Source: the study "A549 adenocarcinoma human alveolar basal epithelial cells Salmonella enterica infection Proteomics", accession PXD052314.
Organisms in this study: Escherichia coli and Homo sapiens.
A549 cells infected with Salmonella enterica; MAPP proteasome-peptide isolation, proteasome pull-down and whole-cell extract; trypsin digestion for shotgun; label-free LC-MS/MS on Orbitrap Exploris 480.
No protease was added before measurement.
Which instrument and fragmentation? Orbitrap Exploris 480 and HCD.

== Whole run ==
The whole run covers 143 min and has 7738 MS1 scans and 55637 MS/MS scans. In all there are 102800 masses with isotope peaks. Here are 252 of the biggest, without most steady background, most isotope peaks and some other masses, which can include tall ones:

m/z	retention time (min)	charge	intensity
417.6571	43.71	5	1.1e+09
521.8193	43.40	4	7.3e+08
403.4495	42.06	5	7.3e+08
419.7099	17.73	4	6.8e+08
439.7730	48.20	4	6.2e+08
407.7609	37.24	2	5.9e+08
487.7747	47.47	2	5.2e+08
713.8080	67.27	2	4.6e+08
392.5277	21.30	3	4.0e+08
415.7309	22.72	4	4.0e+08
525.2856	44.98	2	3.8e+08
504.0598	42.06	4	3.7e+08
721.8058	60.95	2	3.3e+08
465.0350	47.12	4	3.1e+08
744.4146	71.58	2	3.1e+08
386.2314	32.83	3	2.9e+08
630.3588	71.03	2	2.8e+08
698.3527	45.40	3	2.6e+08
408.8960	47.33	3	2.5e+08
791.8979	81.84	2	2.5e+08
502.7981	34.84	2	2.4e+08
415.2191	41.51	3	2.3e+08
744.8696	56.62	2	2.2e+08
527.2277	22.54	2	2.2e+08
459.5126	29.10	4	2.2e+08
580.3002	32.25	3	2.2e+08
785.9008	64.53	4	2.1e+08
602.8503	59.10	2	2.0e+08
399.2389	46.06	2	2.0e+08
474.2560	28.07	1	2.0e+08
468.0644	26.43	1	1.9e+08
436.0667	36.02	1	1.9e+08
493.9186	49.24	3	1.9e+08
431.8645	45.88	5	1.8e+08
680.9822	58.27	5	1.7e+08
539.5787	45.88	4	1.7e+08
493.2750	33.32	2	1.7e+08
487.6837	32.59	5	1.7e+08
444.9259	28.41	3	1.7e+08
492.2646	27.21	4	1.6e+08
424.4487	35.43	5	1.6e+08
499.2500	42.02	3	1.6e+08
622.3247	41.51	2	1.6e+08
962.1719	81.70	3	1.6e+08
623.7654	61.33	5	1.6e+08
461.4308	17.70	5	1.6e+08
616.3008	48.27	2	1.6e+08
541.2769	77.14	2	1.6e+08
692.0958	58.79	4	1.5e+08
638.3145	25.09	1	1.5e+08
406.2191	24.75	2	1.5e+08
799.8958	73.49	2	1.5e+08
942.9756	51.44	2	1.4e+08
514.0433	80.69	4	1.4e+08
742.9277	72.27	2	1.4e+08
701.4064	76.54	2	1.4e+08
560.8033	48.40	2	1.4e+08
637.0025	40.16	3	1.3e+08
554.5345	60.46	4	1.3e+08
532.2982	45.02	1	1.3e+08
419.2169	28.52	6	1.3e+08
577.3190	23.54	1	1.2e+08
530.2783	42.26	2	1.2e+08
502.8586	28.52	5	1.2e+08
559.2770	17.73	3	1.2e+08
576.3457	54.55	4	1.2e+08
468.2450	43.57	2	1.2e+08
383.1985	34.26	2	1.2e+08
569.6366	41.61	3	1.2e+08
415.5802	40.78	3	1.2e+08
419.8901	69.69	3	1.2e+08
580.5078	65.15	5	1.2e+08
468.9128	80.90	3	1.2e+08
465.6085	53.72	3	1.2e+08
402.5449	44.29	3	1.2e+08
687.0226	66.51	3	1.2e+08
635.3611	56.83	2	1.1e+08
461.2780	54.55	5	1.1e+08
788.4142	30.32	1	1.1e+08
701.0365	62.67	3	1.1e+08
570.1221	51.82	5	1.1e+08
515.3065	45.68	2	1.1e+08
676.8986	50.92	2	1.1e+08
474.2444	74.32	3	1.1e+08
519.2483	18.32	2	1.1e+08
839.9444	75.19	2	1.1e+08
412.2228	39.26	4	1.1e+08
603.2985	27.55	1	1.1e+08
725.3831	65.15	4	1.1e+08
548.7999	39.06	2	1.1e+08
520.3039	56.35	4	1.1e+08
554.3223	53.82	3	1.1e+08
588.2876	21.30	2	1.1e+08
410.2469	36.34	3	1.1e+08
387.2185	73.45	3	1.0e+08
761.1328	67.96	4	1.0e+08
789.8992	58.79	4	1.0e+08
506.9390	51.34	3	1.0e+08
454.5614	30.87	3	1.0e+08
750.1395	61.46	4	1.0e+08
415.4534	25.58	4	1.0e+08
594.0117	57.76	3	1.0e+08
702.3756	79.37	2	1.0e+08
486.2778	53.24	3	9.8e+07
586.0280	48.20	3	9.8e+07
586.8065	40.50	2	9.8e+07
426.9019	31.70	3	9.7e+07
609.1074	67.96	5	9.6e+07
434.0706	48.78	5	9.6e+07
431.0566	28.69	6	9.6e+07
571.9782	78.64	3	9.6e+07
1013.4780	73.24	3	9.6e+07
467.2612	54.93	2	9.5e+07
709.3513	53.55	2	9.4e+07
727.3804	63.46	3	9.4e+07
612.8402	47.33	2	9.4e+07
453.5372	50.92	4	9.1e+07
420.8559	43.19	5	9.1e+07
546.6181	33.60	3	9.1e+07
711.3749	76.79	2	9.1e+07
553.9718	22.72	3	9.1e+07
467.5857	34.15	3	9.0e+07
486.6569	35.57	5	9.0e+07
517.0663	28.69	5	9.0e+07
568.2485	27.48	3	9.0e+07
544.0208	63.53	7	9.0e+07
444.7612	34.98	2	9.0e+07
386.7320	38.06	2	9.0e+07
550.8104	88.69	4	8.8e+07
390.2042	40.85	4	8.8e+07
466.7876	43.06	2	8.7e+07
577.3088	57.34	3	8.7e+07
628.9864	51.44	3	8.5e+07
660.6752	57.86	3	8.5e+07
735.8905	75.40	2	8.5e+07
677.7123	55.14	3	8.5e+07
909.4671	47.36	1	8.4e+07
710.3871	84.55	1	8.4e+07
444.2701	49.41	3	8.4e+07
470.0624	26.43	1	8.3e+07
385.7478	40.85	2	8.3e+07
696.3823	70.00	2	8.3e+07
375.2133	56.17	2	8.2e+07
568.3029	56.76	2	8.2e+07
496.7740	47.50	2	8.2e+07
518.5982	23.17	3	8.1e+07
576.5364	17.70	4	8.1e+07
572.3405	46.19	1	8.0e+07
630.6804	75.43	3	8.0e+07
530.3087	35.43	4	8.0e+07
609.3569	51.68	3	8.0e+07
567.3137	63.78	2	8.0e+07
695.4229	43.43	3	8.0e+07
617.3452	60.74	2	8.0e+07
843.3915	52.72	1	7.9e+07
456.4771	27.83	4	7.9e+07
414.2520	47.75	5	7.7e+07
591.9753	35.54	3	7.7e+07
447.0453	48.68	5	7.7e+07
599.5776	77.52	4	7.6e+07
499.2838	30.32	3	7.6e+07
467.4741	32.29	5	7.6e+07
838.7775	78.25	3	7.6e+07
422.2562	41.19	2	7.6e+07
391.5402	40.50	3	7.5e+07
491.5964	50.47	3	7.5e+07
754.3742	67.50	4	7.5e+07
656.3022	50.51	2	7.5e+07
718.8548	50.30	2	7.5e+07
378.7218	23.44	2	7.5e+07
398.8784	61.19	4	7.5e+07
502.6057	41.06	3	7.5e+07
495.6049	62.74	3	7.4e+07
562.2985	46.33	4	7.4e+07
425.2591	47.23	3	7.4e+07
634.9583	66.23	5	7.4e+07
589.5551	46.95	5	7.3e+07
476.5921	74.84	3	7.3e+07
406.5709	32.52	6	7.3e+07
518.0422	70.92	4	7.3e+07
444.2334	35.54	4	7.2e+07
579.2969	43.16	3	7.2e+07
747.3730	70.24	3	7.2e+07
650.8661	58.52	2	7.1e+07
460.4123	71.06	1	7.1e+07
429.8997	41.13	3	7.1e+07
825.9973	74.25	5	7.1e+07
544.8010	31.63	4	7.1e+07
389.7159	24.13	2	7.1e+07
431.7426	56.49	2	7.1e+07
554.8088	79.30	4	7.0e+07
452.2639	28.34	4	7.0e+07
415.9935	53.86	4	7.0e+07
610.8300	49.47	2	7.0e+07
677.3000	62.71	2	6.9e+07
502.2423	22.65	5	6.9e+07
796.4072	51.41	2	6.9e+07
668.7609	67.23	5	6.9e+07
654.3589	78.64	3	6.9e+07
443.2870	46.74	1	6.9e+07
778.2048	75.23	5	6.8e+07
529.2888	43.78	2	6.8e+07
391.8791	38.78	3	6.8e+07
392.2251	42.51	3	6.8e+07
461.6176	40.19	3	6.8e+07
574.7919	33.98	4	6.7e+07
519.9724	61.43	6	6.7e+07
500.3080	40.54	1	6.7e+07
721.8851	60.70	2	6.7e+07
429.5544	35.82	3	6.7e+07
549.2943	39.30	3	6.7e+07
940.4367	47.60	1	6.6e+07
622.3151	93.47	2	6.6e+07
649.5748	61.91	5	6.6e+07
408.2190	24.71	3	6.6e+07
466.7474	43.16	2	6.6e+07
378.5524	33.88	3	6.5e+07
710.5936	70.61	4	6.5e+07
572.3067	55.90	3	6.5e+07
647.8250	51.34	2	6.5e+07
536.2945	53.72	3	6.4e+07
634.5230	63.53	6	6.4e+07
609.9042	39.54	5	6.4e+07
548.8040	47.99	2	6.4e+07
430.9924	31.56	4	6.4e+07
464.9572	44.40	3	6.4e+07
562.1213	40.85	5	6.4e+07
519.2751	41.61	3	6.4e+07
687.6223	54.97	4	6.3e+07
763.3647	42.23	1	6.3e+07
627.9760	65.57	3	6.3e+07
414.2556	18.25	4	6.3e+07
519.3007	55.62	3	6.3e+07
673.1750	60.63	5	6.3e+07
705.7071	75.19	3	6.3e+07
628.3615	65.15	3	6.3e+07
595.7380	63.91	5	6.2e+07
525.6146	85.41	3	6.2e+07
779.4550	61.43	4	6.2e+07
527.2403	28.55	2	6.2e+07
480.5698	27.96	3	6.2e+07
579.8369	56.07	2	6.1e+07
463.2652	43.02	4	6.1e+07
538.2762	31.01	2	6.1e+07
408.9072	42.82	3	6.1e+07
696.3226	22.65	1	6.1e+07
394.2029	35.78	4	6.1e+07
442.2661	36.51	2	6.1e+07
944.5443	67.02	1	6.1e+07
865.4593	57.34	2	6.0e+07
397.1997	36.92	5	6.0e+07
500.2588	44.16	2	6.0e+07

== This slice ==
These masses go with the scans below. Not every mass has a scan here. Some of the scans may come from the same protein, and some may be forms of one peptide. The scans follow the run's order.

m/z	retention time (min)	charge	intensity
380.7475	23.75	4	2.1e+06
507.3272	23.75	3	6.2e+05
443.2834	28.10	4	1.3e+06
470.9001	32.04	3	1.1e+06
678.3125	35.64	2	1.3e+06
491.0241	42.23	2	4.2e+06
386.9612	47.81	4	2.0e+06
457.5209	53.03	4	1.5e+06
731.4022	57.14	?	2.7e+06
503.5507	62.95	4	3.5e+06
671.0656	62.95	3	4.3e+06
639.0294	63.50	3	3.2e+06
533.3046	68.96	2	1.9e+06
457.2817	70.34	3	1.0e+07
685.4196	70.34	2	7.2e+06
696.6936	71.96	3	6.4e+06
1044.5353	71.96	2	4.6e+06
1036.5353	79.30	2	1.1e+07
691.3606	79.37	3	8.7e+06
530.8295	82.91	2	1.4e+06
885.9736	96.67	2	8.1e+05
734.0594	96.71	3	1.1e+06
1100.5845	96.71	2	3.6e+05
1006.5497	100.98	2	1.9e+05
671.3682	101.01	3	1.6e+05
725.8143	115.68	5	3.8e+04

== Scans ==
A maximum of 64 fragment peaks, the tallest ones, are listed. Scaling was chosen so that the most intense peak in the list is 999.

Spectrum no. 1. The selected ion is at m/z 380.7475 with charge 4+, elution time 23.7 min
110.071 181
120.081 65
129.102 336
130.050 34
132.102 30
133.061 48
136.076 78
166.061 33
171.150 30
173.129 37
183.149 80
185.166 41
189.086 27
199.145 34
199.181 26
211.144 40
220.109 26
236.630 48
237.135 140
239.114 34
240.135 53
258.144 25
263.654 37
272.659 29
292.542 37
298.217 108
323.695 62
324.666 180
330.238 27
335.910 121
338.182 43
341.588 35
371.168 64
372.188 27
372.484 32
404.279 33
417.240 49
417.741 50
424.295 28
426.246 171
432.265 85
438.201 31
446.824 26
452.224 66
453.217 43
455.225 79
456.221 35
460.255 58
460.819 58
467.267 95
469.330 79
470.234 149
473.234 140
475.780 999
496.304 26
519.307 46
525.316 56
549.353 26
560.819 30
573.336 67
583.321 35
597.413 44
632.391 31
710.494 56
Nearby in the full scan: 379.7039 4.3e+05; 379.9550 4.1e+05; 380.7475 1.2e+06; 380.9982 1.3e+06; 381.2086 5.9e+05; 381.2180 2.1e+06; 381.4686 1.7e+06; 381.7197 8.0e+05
What each peak is: 133.061 [y1]; 371.168 [y3]; 470.234 [y4]; 583.321 [y5]; 597.413 [b5]; 469.330 [b8++]; 452.224 [y4-H2O]; 453.217 [y4-NH3]; 211.144 [b2-NH3]; 404.279 [b7-NH3++]; 460.819 [b8-NH3++]; 110.071 [immonium H]
Hits:
1. KVLQKKVLIVHTN - 90%

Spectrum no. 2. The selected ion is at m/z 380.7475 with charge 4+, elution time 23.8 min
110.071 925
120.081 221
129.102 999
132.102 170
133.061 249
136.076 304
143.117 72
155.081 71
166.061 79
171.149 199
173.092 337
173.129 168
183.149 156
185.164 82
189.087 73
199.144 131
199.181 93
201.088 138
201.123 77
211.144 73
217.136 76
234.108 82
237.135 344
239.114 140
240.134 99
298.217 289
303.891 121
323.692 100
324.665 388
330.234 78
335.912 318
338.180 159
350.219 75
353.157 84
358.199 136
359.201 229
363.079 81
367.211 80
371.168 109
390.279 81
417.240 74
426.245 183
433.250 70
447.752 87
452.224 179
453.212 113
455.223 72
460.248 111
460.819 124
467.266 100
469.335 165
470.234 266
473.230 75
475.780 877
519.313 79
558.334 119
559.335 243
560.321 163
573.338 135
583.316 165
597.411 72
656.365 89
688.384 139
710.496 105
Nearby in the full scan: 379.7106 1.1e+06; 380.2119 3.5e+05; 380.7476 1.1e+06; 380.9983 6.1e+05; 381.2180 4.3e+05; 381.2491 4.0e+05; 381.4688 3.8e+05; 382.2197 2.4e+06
The same precursor as scan 1 and at about the same time. Recurring here: scan 1's b5, b8++, y1, y3, y4 and y5.
What each peak is: 133.061 [y1]; 234.108 [y2]; 371.168 [y3]; 470.234 [y4]; 583.316 [y5]; 597.411 [b5]; 469.335 [b8++]; 353.157 [y3-H2O]; 452.224 [y4-H2O]; 453.212 [y4-NH3]; 211.144 [b2-NH3]; 460.819 [b8-NH3++]; 338.180 [int(VHT)]; 350.219 [int(IVH)]; 110.071 [immonium H]
Hits:
1. KVLQKKVLIVHTN - 99%

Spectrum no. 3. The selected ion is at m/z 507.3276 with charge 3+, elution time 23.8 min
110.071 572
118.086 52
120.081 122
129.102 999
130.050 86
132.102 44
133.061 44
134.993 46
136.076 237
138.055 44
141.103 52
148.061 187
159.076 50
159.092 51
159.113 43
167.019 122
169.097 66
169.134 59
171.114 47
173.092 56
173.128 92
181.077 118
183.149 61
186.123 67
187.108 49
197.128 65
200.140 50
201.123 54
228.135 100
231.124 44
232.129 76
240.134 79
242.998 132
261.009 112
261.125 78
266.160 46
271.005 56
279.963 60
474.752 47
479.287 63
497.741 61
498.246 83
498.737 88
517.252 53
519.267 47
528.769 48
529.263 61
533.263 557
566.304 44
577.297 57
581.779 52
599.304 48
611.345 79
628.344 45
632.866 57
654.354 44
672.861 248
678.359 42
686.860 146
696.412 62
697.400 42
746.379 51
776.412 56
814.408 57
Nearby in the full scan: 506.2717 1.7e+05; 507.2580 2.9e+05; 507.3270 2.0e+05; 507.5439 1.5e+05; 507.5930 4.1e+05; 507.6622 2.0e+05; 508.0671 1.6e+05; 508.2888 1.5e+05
What each peak is: 133.061 [y1]; 696.412 [y6]; 566.304 [y5-NH3]; 110.071 [immonium H]
Hits:
1. KVLQKKVLIVHTN - 60%

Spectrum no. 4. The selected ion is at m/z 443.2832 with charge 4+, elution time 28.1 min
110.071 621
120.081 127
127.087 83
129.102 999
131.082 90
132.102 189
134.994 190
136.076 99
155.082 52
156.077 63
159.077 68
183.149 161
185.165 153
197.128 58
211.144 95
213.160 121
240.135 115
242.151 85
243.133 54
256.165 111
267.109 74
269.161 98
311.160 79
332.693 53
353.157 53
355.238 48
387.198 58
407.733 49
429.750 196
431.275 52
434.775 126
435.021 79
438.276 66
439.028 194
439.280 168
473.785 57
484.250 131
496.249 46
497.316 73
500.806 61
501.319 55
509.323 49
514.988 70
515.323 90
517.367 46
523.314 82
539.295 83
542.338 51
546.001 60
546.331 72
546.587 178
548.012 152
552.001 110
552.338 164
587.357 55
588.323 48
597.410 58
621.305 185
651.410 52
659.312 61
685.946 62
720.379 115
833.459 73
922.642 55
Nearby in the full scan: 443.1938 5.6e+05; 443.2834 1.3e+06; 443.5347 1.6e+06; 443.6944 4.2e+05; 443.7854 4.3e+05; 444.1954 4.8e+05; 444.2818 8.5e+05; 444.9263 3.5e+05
Against scan 1, the neutral mass is about 250.14 Da heavier. Shared peaks include that scan's b5. Shifted by that mass: that scan's y3 to 621.305 (y5 here), y4 to 720.379 (y6 here), y5 to 833.459 (y7 here).
What each peak is: 132.102 [y1]; 269.161 [y2]; 484.250 [y4]; 621.305 [y5]; 311.160 [y5++]; 720.379 [y6]; 833.459 [y7]; 473.785 [y8++]; 523.314 [y9++]; 587.357 [y10++]; 651.410 [y11++]; 514.988 [y13+++]; 548.012 [y14+++]; 597.410 [b5]; 501.319 [b13+++]; 211.144 [b2-NH3]; 517.367 [b9-NH3++]; 685.946 [b12-NH3++]; 439.028 [parent-NH3++++]; 353.157 [int(HTN)]; 110.071 [immonium H]; 439.280 [parent-NH3++++ iso1]; 515.323 [y13+++ iso1]
Hits:
1. KVLQKKVLIVHTNHL - 99%

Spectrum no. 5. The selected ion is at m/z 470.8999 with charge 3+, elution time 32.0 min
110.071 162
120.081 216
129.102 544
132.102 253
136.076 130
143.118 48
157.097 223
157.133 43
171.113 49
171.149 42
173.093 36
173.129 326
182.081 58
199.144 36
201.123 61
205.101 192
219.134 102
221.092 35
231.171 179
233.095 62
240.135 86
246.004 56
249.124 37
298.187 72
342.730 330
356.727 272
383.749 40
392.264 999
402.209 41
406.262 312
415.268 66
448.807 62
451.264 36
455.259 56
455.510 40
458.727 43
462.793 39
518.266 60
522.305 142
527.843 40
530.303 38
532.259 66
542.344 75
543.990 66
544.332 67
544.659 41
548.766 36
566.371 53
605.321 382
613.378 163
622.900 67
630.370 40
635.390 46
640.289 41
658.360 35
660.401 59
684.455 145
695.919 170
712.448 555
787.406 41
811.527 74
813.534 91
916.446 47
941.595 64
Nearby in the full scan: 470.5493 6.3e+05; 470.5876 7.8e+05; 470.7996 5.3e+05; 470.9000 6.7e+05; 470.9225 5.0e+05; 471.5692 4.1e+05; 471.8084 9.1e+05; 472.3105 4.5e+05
What each peak is: 132.102 [y1]; 219.134 [y2]; 402.209 [b4]; 530.303 [b5]; 658.360 [b6]; 787.406 [b7]; 916.446 [b8]; 458.727 [b8++]; 532.259 [b9++]; 201.123 [y2-H2O]; 630.370 [a6]; 120.081 [immonium F]
Hits:
1. SRGTKQEEFESI - 90%

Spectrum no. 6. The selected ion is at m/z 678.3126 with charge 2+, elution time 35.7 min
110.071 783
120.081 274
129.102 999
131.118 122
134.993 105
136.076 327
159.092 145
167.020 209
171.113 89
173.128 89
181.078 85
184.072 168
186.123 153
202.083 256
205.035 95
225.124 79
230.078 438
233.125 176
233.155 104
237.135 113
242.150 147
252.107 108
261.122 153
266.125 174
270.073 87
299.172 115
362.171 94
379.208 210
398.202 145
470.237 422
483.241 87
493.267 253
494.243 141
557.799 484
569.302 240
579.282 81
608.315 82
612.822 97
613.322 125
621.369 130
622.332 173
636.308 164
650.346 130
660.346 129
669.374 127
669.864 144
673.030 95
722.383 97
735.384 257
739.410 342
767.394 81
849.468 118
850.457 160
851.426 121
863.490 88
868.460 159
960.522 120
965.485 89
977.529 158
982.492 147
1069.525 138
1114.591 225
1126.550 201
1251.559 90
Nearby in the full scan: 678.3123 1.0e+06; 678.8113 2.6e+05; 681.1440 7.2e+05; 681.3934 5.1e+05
What each peak is: 470.237 [y4]; 569.302 [y5]; 739.410 [y7]; 868.460 [y8]; 982.492 [y9]; 1069.525 [y10]; 1126.550 [y11]; 230.078 [b2]; 722.383 [y7-NH3]; 851.426 [y8-NH3]; 483.241 [y9-NH3++]; 270.073 [b3-NH3]; 202.083 [a2]; 110.071 [immonium H]
Hits:
1. NDGSNEGIVHNSL - 99%

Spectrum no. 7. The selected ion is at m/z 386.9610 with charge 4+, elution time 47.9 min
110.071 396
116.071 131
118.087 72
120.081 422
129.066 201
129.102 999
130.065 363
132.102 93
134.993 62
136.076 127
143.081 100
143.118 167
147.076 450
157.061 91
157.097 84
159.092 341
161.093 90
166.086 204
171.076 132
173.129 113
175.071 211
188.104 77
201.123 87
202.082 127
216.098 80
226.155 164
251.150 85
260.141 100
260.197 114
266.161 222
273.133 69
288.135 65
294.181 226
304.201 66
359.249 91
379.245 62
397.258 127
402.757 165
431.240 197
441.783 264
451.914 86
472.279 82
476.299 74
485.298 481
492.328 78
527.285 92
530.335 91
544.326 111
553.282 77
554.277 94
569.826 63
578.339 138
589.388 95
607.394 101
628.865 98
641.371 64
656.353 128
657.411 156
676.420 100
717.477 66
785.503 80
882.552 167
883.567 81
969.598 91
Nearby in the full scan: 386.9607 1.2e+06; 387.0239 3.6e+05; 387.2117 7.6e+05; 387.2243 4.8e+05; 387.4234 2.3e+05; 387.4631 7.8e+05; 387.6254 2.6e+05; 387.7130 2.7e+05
What each peak is: 166.086 [y1]; 294.181 [y2]; 431.240 [y3]; 544.326 [y4]; 657.411 [y5]; 785.503 [y6]; 882.552 [y7]; 441.783 [y7++]; 969.598 [y8]; 485.298 [y8++]; 578.339 [y9++]; 628.865 [y10++]; 175.071 [b2]; 569.826 [y9-NH3++]; 157.061 [b2-H2O]; 147.076 [a2]; 188.104 [int(NT-CO)]; 202.082 [int(SN)]; 216.098 [int(NT)]; 226.155 [int(PK)]; 251.150 [int(LH)]; 260.141 [int(TW-CO)]; 266.161 [int(HK)]; 288.135 [int(TW)]; 379.245 [int(LHK)]; 492.328 [int(KLLH)]; 717.477 [int(PKLLHK)]; 110.071 [immonium H]; 120.081 [immonium F]; 159.092 [immonium W]
Hits:
1. SSNTWSPKLLHKF - 99%

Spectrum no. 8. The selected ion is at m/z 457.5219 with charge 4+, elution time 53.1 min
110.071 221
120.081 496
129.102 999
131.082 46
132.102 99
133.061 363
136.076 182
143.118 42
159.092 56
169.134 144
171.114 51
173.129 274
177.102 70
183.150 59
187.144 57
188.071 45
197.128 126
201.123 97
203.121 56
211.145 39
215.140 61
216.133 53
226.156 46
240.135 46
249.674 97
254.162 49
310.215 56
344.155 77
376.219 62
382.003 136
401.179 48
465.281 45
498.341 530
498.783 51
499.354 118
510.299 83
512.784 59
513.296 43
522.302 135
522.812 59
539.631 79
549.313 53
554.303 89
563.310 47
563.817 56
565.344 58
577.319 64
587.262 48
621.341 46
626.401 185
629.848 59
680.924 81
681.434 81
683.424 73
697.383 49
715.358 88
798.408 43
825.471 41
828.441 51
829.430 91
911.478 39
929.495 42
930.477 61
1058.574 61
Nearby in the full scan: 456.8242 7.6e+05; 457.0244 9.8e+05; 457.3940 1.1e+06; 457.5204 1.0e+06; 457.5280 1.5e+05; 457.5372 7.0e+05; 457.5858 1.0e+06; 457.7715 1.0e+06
What each peak is: 132.102 [y1]; 498.341 [y4]; 249.674 [y4++]; 626.401 [y6]; 201.123 [b2]; 683.424 [b6]; 465.281 [b8++]; 522.302 [b9++]; 629.848 [b12++]; 510.299 [b5-NH3]; 513.296 [b9-H2O++]; 563.817 [b10-H2O++]; 621.341 [b12-NH3++]; 173.129 [a2]; 120.081 [immonium F]
Hits:
1. SIKTPRVFNTGGAPRIL - 99%

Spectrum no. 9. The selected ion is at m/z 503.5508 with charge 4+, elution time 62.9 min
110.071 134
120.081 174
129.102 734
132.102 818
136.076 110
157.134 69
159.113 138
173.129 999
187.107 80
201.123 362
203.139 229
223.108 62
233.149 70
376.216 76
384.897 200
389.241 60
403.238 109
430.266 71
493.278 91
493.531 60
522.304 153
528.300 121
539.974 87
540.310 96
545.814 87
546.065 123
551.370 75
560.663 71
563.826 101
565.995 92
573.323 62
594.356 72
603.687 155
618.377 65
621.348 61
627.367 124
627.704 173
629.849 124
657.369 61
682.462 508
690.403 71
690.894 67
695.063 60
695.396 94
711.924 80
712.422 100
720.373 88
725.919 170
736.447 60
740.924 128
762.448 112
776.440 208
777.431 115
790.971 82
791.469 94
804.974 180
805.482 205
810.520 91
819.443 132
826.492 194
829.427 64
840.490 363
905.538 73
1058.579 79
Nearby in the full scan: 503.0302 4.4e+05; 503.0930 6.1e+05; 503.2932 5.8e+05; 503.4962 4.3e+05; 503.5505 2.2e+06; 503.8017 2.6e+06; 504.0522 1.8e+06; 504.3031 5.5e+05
Against scan 8, the neutral mass is about 184.12 Da heavier. Shared peaks include scan 8's b2, b9++, b12++ and y1. Shifted by that mass: scan 8's y4 to 682.462 (y6 here), y6 to 810.520 (y8 here).
What each peak is: 132.102 [y1]; 203.139 [y2]; 682.462 [y6]; 810.520 [y8]; 791.469 [y15++]; 201.123 [b2]; 430.266 [b4]; 522.304 [b9++]; 629.849 [b12++]; 528.300 [b15+++]; 565.995 [b16+++]; 603.687 [b17+++]; 627.367 [b18+++]; 563.826 [b10-H2O++]; 173.129 [a2]; 551.370 [int(PRILA)]; 120.081 [immonium F]; 627.704 [b18+++ iso1]
Hits:
1. SIKTPRVFNTGGAPRILAL - 99%

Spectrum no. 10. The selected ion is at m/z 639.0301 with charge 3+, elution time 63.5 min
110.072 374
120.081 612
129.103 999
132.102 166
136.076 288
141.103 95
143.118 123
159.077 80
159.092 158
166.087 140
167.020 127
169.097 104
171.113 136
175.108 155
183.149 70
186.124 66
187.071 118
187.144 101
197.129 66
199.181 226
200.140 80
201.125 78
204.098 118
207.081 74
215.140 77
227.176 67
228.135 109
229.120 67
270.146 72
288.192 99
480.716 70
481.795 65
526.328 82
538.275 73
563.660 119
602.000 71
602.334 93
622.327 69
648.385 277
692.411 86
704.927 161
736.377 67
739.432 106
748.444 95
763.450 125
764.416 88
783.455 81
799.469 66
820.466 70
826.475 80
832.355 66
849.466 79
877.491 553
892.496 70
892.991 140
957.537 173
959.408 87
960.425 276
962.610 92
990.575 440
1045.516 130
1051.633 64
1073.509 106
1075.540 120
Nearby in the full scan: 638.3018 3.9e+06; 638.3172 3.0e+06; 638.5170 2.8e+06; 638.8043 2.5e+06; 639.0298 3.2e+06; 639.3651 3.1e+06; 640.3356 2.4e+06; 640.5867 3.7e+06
What each peak is: 132.102 [y1]; 200.140 [b2]; 1051.633 [b9]; 526.328 [b9++]; 648.385 [b11++]; 704.927 [b12++]; 748.444 [b13++]; 892.496 [b16++]; 228.135 [y2-H2O]; 229.120 [y2-NH3]; 849.466 [y15-H2O++]; 141.103 [b3-H2O++]; 739.432 [b13-H2O++]; 826.475 [b15-H2O++]; 120.081 [immonium F]; 892.991 [b16++ iso1]
Hits:
1. KAVQQVQRLPFLSSSNL - 90%

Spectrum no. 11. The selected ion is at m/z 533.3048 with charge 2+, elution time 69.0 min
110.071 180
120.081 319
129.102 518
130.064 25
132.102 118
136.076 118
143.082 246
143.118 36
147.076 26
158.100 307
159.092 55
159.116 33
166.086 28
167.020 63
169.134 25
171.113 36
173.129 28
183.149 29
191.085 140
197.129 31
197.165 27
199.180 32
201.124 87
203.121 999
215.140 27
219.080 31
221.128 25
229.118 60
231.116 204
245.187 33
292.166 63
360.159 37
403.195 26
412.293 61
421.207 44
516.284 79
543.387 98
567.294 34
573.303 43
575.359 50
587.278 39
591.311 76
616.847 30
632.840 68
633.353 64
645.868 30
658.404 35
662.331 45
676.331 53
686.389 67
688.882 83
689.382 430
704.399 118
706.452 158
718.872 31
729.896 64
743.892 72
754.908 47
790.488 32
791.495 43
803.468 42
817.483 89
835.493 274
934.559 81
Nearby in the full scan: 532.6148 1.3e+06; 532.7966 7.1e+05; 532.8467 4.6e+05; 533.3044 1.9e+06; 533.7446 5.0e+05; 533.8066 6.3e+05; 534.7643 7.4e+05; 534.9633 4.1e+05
What each peak is: 132.102 [y1]; 245.187 [y2]; 543.387 [y5]; 706.452 [y6]; 835.493 [y7]; 934.559 [y8]; 231.116 [b2]; 360.159 [b3]; 817.483 [y7-H2O]; 203.121 [a2]; 403.195 [int(EYK-H2O)]; 412.293 [int(KLGL)]; 421.207 [int(EYK)]; 136.076 [immonium Y]
Hits:
1. MVEYKLGLL - 99%

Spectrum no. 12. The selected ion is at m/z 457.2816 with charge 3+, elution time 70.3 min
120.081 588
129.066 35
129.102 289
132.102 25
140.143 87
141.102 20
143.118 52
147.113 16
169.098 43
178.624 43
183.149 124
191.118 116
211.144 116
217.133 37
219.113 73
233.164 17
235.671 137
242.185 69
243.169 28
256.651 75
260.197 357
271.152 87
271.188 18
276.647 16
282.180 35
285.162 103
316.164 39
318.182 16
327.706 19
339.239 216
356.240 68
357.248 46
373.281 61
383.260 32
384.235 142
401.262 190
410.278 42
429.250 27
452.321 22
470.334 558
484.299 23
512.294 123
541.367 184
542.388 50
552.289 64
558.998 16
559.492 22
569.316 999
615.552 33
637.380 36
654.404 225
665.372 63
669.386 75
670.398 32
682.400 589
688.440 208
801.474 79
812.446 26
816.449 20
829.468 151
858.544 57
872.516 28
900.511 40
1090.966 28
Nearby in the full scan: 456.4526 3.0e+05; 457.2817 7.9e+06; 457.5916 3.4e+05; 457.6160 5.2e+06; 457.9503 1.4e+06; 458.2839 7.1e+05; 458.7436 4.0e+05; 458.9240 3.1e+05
What each peak is: 132.102 [y1]; 260.197 [y2]; 373.281 [y3]; 470.334 [y4]; 235.671 [y4++]; 541.367 [y5]; 271.188 [y5++]; 688.440 [y6]; 401.262 [y7++]; 858.544 [y8]; 271.152 [b2]; 384.235 [b3]; 512.294 [b4]; 256.651 [b4++]; 569.316 [b5]; 285.162 [b5++]; 682.400 [b6]; 829.468 [b7]; 900.511 [b8]; 242.185 [y2-H2O]; 243.169 [y2-NH3]; 452.321 [y4-H2O]; 552.289 [b5-NH3]; 276.647 [b5-NH3++]; 665.372 [b6-NH3]; 812.446 [b7-NH3]; 356.240 [a3]; 484.299 [a4]; 654.404 [a6]; 801.474 [a7]; 872.516 [a8]; 141.102 [int(AP-CO)]; 169.098 [int(AP)]; 183.149 [int(PL-CO)]; 191.118 [int(FA-CO)]; 211.144 [int(PL)]; 219.113 [int(FA)]; 282.180 [int(APL)]; 316.164 [int(FAP)]; 318.182 [int(GLF)]; 339.239 [int(PLK)]; 410.278 [int(APLK)]; 429.250 [int(LFAP)]; 120.081 [immonium F]
Hits:
1. RNIQGLFAPLKL - 99%

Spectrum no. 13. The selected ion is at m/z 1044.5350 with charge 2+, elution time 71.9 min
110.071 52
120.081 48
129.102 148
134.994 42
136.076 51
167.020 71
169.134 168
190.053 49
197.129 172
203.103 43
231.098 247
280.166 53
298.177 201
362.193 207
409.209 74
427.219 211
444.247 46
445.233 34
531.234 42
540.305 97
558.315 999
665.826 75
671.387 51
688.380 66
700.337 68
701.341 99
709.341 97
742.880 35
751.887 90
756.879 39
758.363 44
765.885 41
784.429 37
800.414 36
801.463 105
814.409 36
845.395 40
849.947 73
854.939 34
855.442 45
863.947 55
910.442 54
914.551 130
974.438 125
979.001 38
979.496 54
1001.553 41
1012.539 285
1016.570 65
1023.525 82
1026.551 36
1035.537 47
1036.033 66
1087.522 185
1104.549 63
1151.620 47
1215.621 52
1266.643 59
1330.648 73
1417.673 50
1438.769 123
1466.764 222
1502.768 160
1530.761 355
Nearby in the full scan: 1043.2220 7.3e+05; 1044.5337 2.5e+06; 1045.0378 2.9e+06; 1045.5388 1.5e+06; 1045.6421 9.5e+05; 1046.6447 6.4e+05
What each peak is: 362.193 [y3]; 558.315 [y5]; 1001.553 [y9]; 190.053 [b1]; 531.234 [b4]; 701.341 [b6]; 758.363 [b7]; 845.395 [b8]; 974.438 [b9]; 1087.522 [b10]; 1215.621 [b11]; 1330.648 [b12]; 665.826 [b12++]; 1417.673 [b13]; 709.341 [b13++]; 1530.761 [b14]; 765.885 [b14++]; 814.409 [b15++]; 863.947 [b16++]; 540.305 [y5-H2O]; 855.442 [y8-H2O]; 910.442 [b9-CH4SO]; 1023.525 [b10-CH4SO]; 1151.620 [b11-CH4SO]; 1266.643 [b12-CH4SO]; 700.337 [b13-H2O++]; 1466.764 [b14-CH4SO]; 756.879 [b14-H2O++]; 854.939 [b16-H2O++]; 1502.768 [a14]; 1012.539 [parent-CH4SO++]; 1035.537 [parent-H2O++]; 1036.033 [parent-NH3++]; 169.134 [int(PV-CO)]; 197.129 [int(PV)]; 203.103 [int(TE-CO)]; 231.098 [int(TE)]; 280.166 [int(SIP-H2O)]; 298.177 [int(SIP)]; 427.219 [int(PVTE)]; 444.247 [int(LKDS)]
Hits:
1. (+42.01)-M(+15.99)NARGLGSELKDSIPVTEL - 99%

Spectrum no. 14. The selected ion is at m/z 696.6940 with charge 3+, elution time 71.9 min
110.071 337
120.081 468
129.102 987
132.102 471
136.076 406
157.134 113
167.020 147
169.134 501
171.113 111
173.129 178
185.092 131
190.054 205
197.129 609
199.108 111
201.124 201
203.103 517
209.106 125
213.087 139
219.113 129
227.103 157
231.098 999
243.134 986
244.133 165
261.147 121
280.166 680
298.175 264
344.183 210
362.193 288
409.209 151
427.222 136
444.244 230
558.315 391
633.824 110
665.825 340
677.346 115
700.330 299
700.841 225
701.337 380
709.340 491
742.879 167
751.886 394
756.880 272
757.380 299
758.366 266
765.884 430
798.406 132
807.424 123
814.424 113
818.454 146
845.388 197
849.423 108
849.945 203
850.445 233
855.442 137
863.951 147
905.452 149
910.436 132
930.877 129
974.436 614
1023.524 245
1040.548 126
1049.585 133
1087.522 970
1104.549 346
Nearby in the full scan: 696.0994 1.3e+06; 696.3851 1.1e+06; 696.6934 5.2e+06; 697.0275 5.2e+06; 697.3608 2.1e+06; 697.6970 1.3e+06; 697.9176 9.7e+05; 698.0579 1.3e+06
The same neutral mass as scan 13, at another charge and at about the same time. Shared peaks include scan 13's b9, b10, b12++, b13++, b14++, b16++, y3 and y5.
What each peak is: 132.102 [y1]; 261.147 [y2]; 362.193 [y3]; 558.315 [y5]; 190.054 [b1]; 701.337 [b6]; 758.366 [b7]; 845.388 [b8]; 974.436 [b9]; 1087.522 [b10]; 665.825 [b12++]; 709.340 [b13++]; 765.884 [b14++]; 863.951 [b16++]; 243.134 [y2-H2O]; 344.183 [y3-H2O]; 855.442 [y8-H2O]; 910.436 [b9-CH4SO]; 1023.524 [b10-CH4SO]; 700.330 [b13-H2O++]; 756.880 [b14-H2O++]; 757.380 [b14-NH3++]; 905.452 [b17-H2O++]; 169.134 [int(PV-CO)]; 171.113 [int(GL)]; 173.129 [int(SI-CO)]; 197.129 [int(PV)]; 201.124 [int(SI)]; 203.103 [int(TE-CO)]; 213.087 [int(TE-H2O)]; 231.098 [int(TE)]; 280.166 [int(SIP-H2O)]; 298.175 [int(SIP)]; 427.222 [int(PVTE)]; 444.244 [int(LKDS)]
Hits:
1. (+42.01)-M(+15.99)NARGLGSELKDSIPVTEL - 99%

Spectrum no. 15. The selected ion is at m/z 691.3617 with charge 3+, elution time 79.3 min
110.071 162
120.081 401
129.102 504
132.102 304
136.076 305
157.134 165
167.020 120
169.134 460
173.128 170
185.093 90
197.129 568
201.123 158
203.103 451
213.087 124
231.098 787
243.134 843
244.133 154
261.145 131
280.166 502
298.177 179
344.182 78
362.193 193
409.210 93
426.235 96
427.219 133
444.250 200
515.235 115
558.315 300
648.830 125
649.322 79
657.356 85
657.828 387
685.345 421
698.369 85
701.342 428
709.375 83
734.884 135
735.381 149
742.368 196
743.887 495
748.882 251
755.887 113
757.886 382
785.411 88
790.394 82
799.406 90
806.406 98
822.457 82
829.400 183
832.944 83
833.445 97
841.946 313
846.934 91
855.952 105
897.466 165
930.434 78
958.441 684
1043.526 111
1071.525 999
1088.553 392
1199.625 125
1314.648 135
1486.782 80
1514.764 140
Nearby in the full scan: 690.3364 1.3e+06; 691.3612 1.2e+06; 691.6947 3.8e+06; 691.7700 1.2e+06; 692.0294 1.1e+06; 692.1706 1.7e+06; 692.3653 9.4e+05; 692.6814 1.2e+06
Relative to scan 13, the neutral mass is about 15.99 Da lighter. The peaks in common include that scan's y3 and y5. Moved by the same mass: that scan's b4 to 515.235, b6 to 685.345, b7 to 742.368, b8 to 829.400, b9 to 958.441.
What each peak is: 132.102 [y1]; 261.145 [y2]; 362.193 [y3]; 558.315 [y5]; 515.235 [b4]; 685.345 [b6]; 742.368 [b7]; 829.400 [b8]; 958.441 [b9]; 1071.525 [b10]; 1199.625 [b11]; 1314.648 [b12]; 657.828 [b12++]; 701.342 [b13++]; 1514.764 [b14]; 757.886 [b14++]; 806.406 [b15++]; 855.952 [b16++]; 243.134 [y2-H2O]; 344.182 [y3-H2O]; 748.882 [b14-H2O++]; 846.934 [b16-H2O++]; 897.466 [b17-H2O++]; 1043.526 [a10]; 169.134 [int(PV-CO)]; 173.128 [int(SI-CO)]; 197.129 [int(PV)]; 201.123 [int(SI)]; 203.103 [int(TE-CO)]; 213.087 [int(TE-H2O)]; 231.098 [int(TE)]; 280.166 [int(SIP-H2O)]; 298.177 [int(SIP)]; 427.219 [int(PVTE)]
Hits:
1. (+42.01)-MNARGLGSELKDSIPVTEL - 99%

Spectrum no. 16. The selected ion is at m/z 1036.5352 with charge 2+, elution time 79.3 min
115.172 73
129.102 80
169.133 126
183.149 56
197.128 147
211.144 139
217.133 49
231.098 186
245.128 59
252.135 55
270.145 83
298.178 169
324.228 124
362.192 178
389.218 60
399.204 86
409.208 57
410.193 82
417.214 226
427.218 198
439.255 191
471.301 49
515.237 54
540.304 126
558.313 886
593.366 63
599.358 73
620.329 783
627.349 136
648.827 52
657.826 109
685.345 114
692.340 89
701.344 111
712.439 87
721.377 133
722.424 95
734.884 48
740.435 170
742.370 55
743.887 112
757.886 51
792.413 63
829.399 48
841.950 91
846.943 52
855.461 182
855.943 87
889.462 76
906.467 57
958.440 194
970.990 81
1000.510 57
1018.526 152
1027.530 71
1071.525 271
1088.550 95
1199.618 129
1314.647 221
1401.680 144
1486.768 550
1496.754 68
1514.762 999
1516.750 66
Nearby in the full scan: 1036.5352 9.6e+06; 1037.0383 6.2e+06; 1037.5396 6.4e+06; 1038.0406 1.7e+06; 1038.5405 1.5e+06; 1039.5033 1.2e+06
Same neutral mass as scan 15, in a different charge state and at about the same time. The peaks in common include scan 15's b12, b12++, b13++, b14, b14++, b16++, y3 and y5.
What each peak is: 362.192 [y3]; 558.313 [y5]; 515.237 [b4]; 685.345 [b6]; 742.370 [b7]; 829.399 [b8]; 958.440 [b9]; 1071.525 [b10]; 1199.618 [b11]; 1314.647 [b12]; 657.826 [b12++]; 1401.680 [b13]; 701.344 [b13++]; 1514.762 [b14]; 757.886 [b14++]; 855.943 [b16++]; 906.467 [b17++]; 970.990 [b18++]; 540.304 [y5-H2O]; 648.827 [b12-H2O++]; 692.340 [b13-H2O++]; 1496.754 [b14-H2O]; 846.943 [b16-H2O++]; 1486.768 [a14]; 1027.530 [parent-H2O++]; 169.133 [int(PV-CO)]; 183.149 [int(IP-CO)]; 197.128 [int(PV)]; 211.144 [int(IP)]; 231.098 [int(TE)]; 298.178 [int(SIP)]; 427.218 [int(PVTE)]
Hits:
1. (+42.01)-MNARGLGSELKDSIPVTEL - 99%

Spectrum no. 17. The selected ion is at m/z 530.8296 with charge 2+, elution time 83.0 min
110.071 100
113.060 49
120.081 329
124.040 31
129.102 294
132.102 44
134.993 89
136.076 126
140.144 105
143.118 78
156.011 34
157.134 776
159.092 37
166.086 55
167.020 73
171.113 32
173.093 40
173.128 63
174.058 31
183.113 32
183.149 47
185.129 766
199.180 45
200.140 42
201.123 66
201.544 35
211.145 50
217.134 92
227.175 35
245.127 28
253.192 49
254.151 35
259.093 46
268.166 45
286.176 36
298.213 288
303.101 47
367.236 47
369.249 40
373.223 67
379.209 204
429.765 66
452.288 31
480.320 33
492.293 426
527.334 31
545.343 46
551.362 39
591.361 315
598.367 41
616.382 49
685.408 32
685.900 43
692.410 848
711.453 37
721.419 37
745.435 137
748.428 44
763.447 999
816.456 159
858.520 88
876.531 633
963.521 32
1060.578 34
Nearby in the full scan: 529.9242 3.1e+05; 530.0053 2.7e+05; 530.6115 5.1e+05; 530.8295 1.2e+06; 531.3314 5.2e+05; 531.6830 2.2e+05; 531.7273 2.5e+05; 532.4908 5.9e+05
What each peak is: 166.086 [y1]; 379.209 [y3]; 492.293 [y4]; 591.361 [y5]; 692.410 [y6]; 763.447 [y7]; 876.531 [y8]; 185.129 [b2]; 298.213 [b3]; 369.249 [b4]; 745.435 [y7-H2O]; 373.223 [y7-H2O++]; 858.520 [y8-H2O]; 429.765 [y8-H2O++]; 452.288 [b5-H2O]; 157.134 [a2]; 143.118 [int(LG-CO)]; 171.113 [int(LG)]; 173.093 [int(AT)]; 173.128 [int(TV-CO)]; 183.113 [int(TV-H2O)]; 199.180 [int(LL-CO)]; 201.123 [int(TV)]; 227.175 [int(LL)]; 268.166 [int(LAT-H2O)]; 286.176 [int(LAT)]; 120.081 [immonium F]
Hits:
1. ALLATVLGRF - 99%

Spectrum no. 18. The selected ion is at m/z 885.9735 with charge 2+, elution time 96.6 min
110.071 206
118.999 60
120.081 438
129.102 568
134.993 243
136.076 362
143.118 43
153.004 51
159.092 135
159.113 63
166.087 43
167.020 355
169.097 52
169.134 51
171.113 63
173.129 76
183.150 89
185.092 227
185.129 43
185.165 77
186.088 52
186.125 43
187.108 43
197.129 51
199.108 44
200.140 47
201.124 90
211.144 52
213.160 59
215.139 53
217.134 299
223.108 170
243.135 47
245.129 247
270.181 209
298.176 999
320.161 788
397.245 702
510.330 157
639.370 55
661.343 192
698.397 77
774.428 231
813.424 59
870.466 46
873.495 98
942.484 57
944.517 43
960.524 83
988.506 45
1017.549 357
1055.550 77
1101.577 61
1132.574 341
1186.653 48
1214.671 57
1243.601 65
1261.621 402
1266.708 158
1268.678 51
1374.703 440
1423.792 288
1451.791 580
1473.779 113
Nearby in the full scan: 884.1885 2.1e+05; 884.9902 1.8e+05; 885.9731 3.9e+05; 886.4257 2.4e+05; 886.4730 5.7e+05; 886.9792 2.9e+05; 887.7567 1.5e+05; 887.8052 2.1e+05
What each peak is: 223.108 [y2]; 320.161 [y3]; 661.343 [y6]; 774.428 [y7]; 873.495 [y8]; 960.524 [y9]; 1017.549 [y10]; 1132.574 [y11]; 1261.621 [y12]; 1374.703 [y13]; 1473.779 [y14]; 185.092 [b2]; 298.176 [b3]; 397.245 [b4]; 510.330 [b5]; 639.370 [b6]; 1266.708 [b12]; 1451.791 [b14]; 1243.601 [y12-H2O]; 270.181 [a3]; 1423.792 [a14]; 159.113 [int(SV-CO)]; 169.097 [int(SV-H2O)]; 185.129 [int(AL)]; 185.165 [int(LV-CO)]; 186.088 [int(GQ)]; 187.108 [int(SV)]; 213.160 [int(LV)]; 215.139 [int(LE-CO)]; 217.134 [int(PF-CO)]; 243.135 [int(LE)]; 245.129 [int(PF)]; 120.081 [immonium F]
Hits:
1. (+42.01)-AALVLEDGSVLRGQPFG - 99%

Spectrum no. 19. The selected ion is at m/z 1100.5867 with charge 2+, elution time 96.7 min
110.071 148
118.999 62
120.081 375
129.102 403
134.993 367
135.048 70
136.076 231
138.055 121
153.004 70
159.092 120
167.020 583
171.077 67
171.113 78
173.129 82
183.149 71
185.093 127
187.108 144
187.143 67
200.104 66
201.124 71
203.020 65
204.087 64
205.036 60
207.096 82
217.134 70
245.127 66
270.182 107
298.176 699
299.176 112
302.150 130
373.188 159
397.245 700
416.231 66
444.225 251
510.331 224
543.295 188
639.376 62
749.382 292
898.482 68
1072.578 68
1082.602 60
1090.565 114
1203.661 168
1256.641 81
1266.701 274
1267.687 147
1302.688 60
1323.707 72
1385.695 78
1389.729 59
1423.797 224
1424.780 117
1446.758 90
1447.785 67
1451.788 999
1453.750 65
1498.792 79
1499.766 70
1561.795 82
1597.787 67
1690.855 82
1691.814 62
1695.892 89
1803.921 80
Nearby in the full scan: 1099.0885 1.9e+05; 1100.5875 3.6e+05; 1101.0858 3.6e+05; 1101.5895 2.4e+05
Relative to scan 18, this peptide measures about 429.23 Da heavier. The peaks in common include that scan's b2, b3, b4, b5, b6, b12 and b14. Shifted by that mass: that scan's y3 to 749.382 (y8 here), y6 to 1090.565 (y11 here), y7 to 1203.661 (y12 here), y9 to 1389.729 (y14 here), y10 to 1446.758 (y15 here).
What each peak is: 207.096 [y2]; 749.382 [y8]; 1090.565 [y11]; 1203.661 [y12]; 1389.729 [y14]; 1446.758 [y15]; 1561.795 [y16]; 1690.855 [y17]; 1803.921 [y18]; 185.093 [b2]; 298.176 [b3]; 397.245 [b4]; 510.331 [b5]; 639.376 [b6]; 1266.701 [b12]; 1323.707 [b13]; 1451.788 [b14]; 1695.892 [b16]; 270.182 [a3]; 1423.797 [a14]; 171.113 [int(AV)]; 187.108 [int(SV)]; 200.104 [int(GAA)]; 217.134 [int(PF-CO)]; 245.127 [int(PF)]; 302.150 [int(PFG)]; 373.188 [int(QPF)]; 444.225 [int(PFGAA)]; 543.295 [int(PFGAAV)]; 120.081 [immonium F]
Hits:
1. (+42.01)-AALVLEDGSVLRGQPFGAAVST - 99%

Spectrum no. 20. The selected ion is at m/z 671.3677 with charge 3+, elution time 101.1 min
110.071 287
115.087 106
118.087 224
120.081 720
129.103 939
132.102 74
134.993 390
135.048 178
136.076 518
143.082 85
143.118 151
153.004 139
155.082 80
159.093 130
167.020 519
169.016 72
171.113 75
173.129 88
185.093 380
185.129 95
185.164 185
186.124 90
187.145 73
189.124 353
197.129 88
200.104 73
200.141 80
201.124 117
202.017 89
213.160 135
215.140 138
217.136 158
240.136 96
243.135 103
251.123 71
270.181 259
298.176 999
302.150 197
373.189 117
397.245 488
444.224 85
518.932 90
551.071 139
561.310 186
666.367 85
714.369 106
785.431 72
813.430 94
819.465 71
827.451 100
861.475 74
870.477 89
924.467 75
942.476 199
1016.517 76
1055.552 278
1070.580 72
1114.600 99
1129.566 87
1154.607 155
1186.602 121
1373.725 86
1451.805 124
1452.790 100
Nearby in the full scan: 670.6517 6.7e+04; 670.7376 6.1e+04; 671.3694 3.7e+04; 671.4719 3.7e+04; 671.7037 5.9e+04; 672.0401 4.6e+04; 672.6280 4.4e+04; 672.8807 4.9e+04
Relative to scan 19, this peptide measures about 188.08 Da lighter. Shared peaks include that scan's b2, b3, b4 and b14. Moved by the same mass: that scan's y8 to 561.310 (y6 here), y16 to 1373.725 (y14 here).
What each peak is: 118.087 [y1]; 189.124 [y2]; 561.310 [y6]; 1373.725 [y14]; 185.093 [b2]; 298.176 [b3]; 397.245 [b4]; 1451.805 [b14]; 171.113 [y2-H2O]; 270.181 [a3]; 200.104 [int(GAA)]; 302.150 [int(PFG)]; 373.189 [int(QPF)]; 444.224 [int(PFGAA)]; 120.081 [immonium F]
Hits:
1. (+42.01)-AALVLEDGSVLRGQPFGAAV - 90%

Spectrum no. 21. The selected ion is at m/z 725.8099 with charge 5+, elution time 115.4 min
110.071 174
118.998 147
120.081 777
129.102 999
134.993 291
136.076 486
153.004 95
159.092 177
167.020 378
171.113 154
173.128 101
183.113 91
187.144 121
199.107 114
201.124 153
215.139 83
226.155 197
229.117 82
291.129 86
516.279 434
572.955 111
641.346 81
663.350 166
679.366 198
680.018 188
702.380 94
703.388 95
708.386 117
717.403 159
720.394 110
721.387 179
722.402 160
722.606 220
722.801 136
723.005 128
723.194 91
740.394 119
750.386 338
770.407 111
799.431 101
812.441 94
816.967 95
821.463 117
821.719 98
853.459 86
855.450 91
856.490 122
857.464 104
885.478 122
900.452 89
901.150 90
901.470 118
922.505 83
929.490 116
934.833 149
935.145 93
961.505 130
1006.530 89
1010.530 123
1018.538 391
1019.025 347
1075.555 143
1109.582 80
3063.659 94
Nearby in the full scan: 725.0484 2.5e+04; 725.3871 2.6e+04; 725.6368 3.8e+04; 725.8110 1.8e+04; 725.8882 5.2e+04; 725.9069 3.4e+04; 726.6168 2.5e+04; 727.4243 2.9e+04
What each peak is: no ion series assigned
Hits: not identified

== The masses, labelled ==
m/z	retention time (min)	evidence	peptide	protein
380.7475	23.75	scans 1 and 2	KVLQKKVLIVHTN	LRSAM1
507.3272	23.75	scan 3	KVLQKKVLIVHTN (uncertain)	LRSAM1, if the peptide is right
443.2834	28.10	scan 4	KVLQKKVLIVHTNHL	LRSAM1
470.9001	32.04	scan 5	SRGTKQEEFESI	CAD
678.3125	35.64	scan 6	NDGSNEGIVHNSL	CAD
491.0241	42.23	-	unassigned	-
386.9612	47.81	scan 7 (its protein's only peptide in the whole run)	SSNTWSPKLLHKF	SEC13 (rests on one peptide)
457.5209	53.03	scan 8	SIKTPRVFNTGGAPRIL	CAD
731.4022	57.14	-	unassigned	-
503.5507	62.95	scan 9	SIKTPRVFNTGGAPRILAL	CAD
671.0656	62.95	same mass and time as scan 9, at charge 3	SIKTPRVFNTGGAPRILAL	CAD
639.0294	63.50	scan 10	KAVQQVQRLPFLSSSNL	POMP
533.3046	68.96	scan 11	MVEYKLGLL	POMP
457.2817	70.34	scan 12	RNIQGLFAPLKL	POMP
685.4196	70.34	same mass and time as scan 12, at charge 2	RNIQGLFAPLKL	POMP
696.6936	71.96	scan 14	(+42.01)-M(+15.99)NARGLGSELKDSIPVTEL	POMP
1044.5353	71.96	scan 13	(+42.01)-M(+15.99)NARGLGSELKDSIPVTEL	POMP
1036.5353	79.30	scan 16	(+42.01)-MNARGLGSELKDSIPVTEL	POMP
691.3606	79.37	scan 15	(+42.01)-MNARGLGSELKDSIPVTEL	POMP
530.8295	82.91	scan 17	ALLATVLGRF	CAD
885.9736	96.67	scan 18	(+42.01)-AALVLEDGSVLRGQPFG	CAD
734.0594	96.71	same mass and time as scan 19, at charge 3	(+42.01)-AALVLEDGSVLRGQPFGAAVST	CAD
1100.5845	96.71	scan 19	(+42.01)-AALVLEDGSVLRGQPFGAAVST	CAD
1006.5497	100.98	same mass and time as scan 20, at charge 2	(+42.01)-AALVLEDGSVLRGQPFGAAV	CAD
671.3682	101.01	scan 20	(+42.01)-AALVLEDGSVLRGQPFGAAV	CAD
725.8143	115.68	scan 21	unassigned	-

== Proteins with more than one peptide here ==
- Scans 1, 2 and 4: 2 peptides of E3 ubiquitin-protein ligase LRSAM1 (LRSAM1, Q6UWE0). These scans cover residues 53-67 of its 723 residues. Scan 3 may belong here too.
- Scans 5, 6, 8, 9, 17, 18, 19 and 20: 8 peptides of Multifunctional protein CAD (CAD, P27708). These scans cover residues 2-23, 163-181, 316-328, 2121-2132 and 2216-2225 of its 2225 residues.
- Scans 10, 11, 12, 13, 14, 15 and 16: 4 peptides of Proteasome maturation protein (POMP, Q9Y244). These scans cover residues 1-19, 68-79, 84-100 and 133-141 of its 141 residues.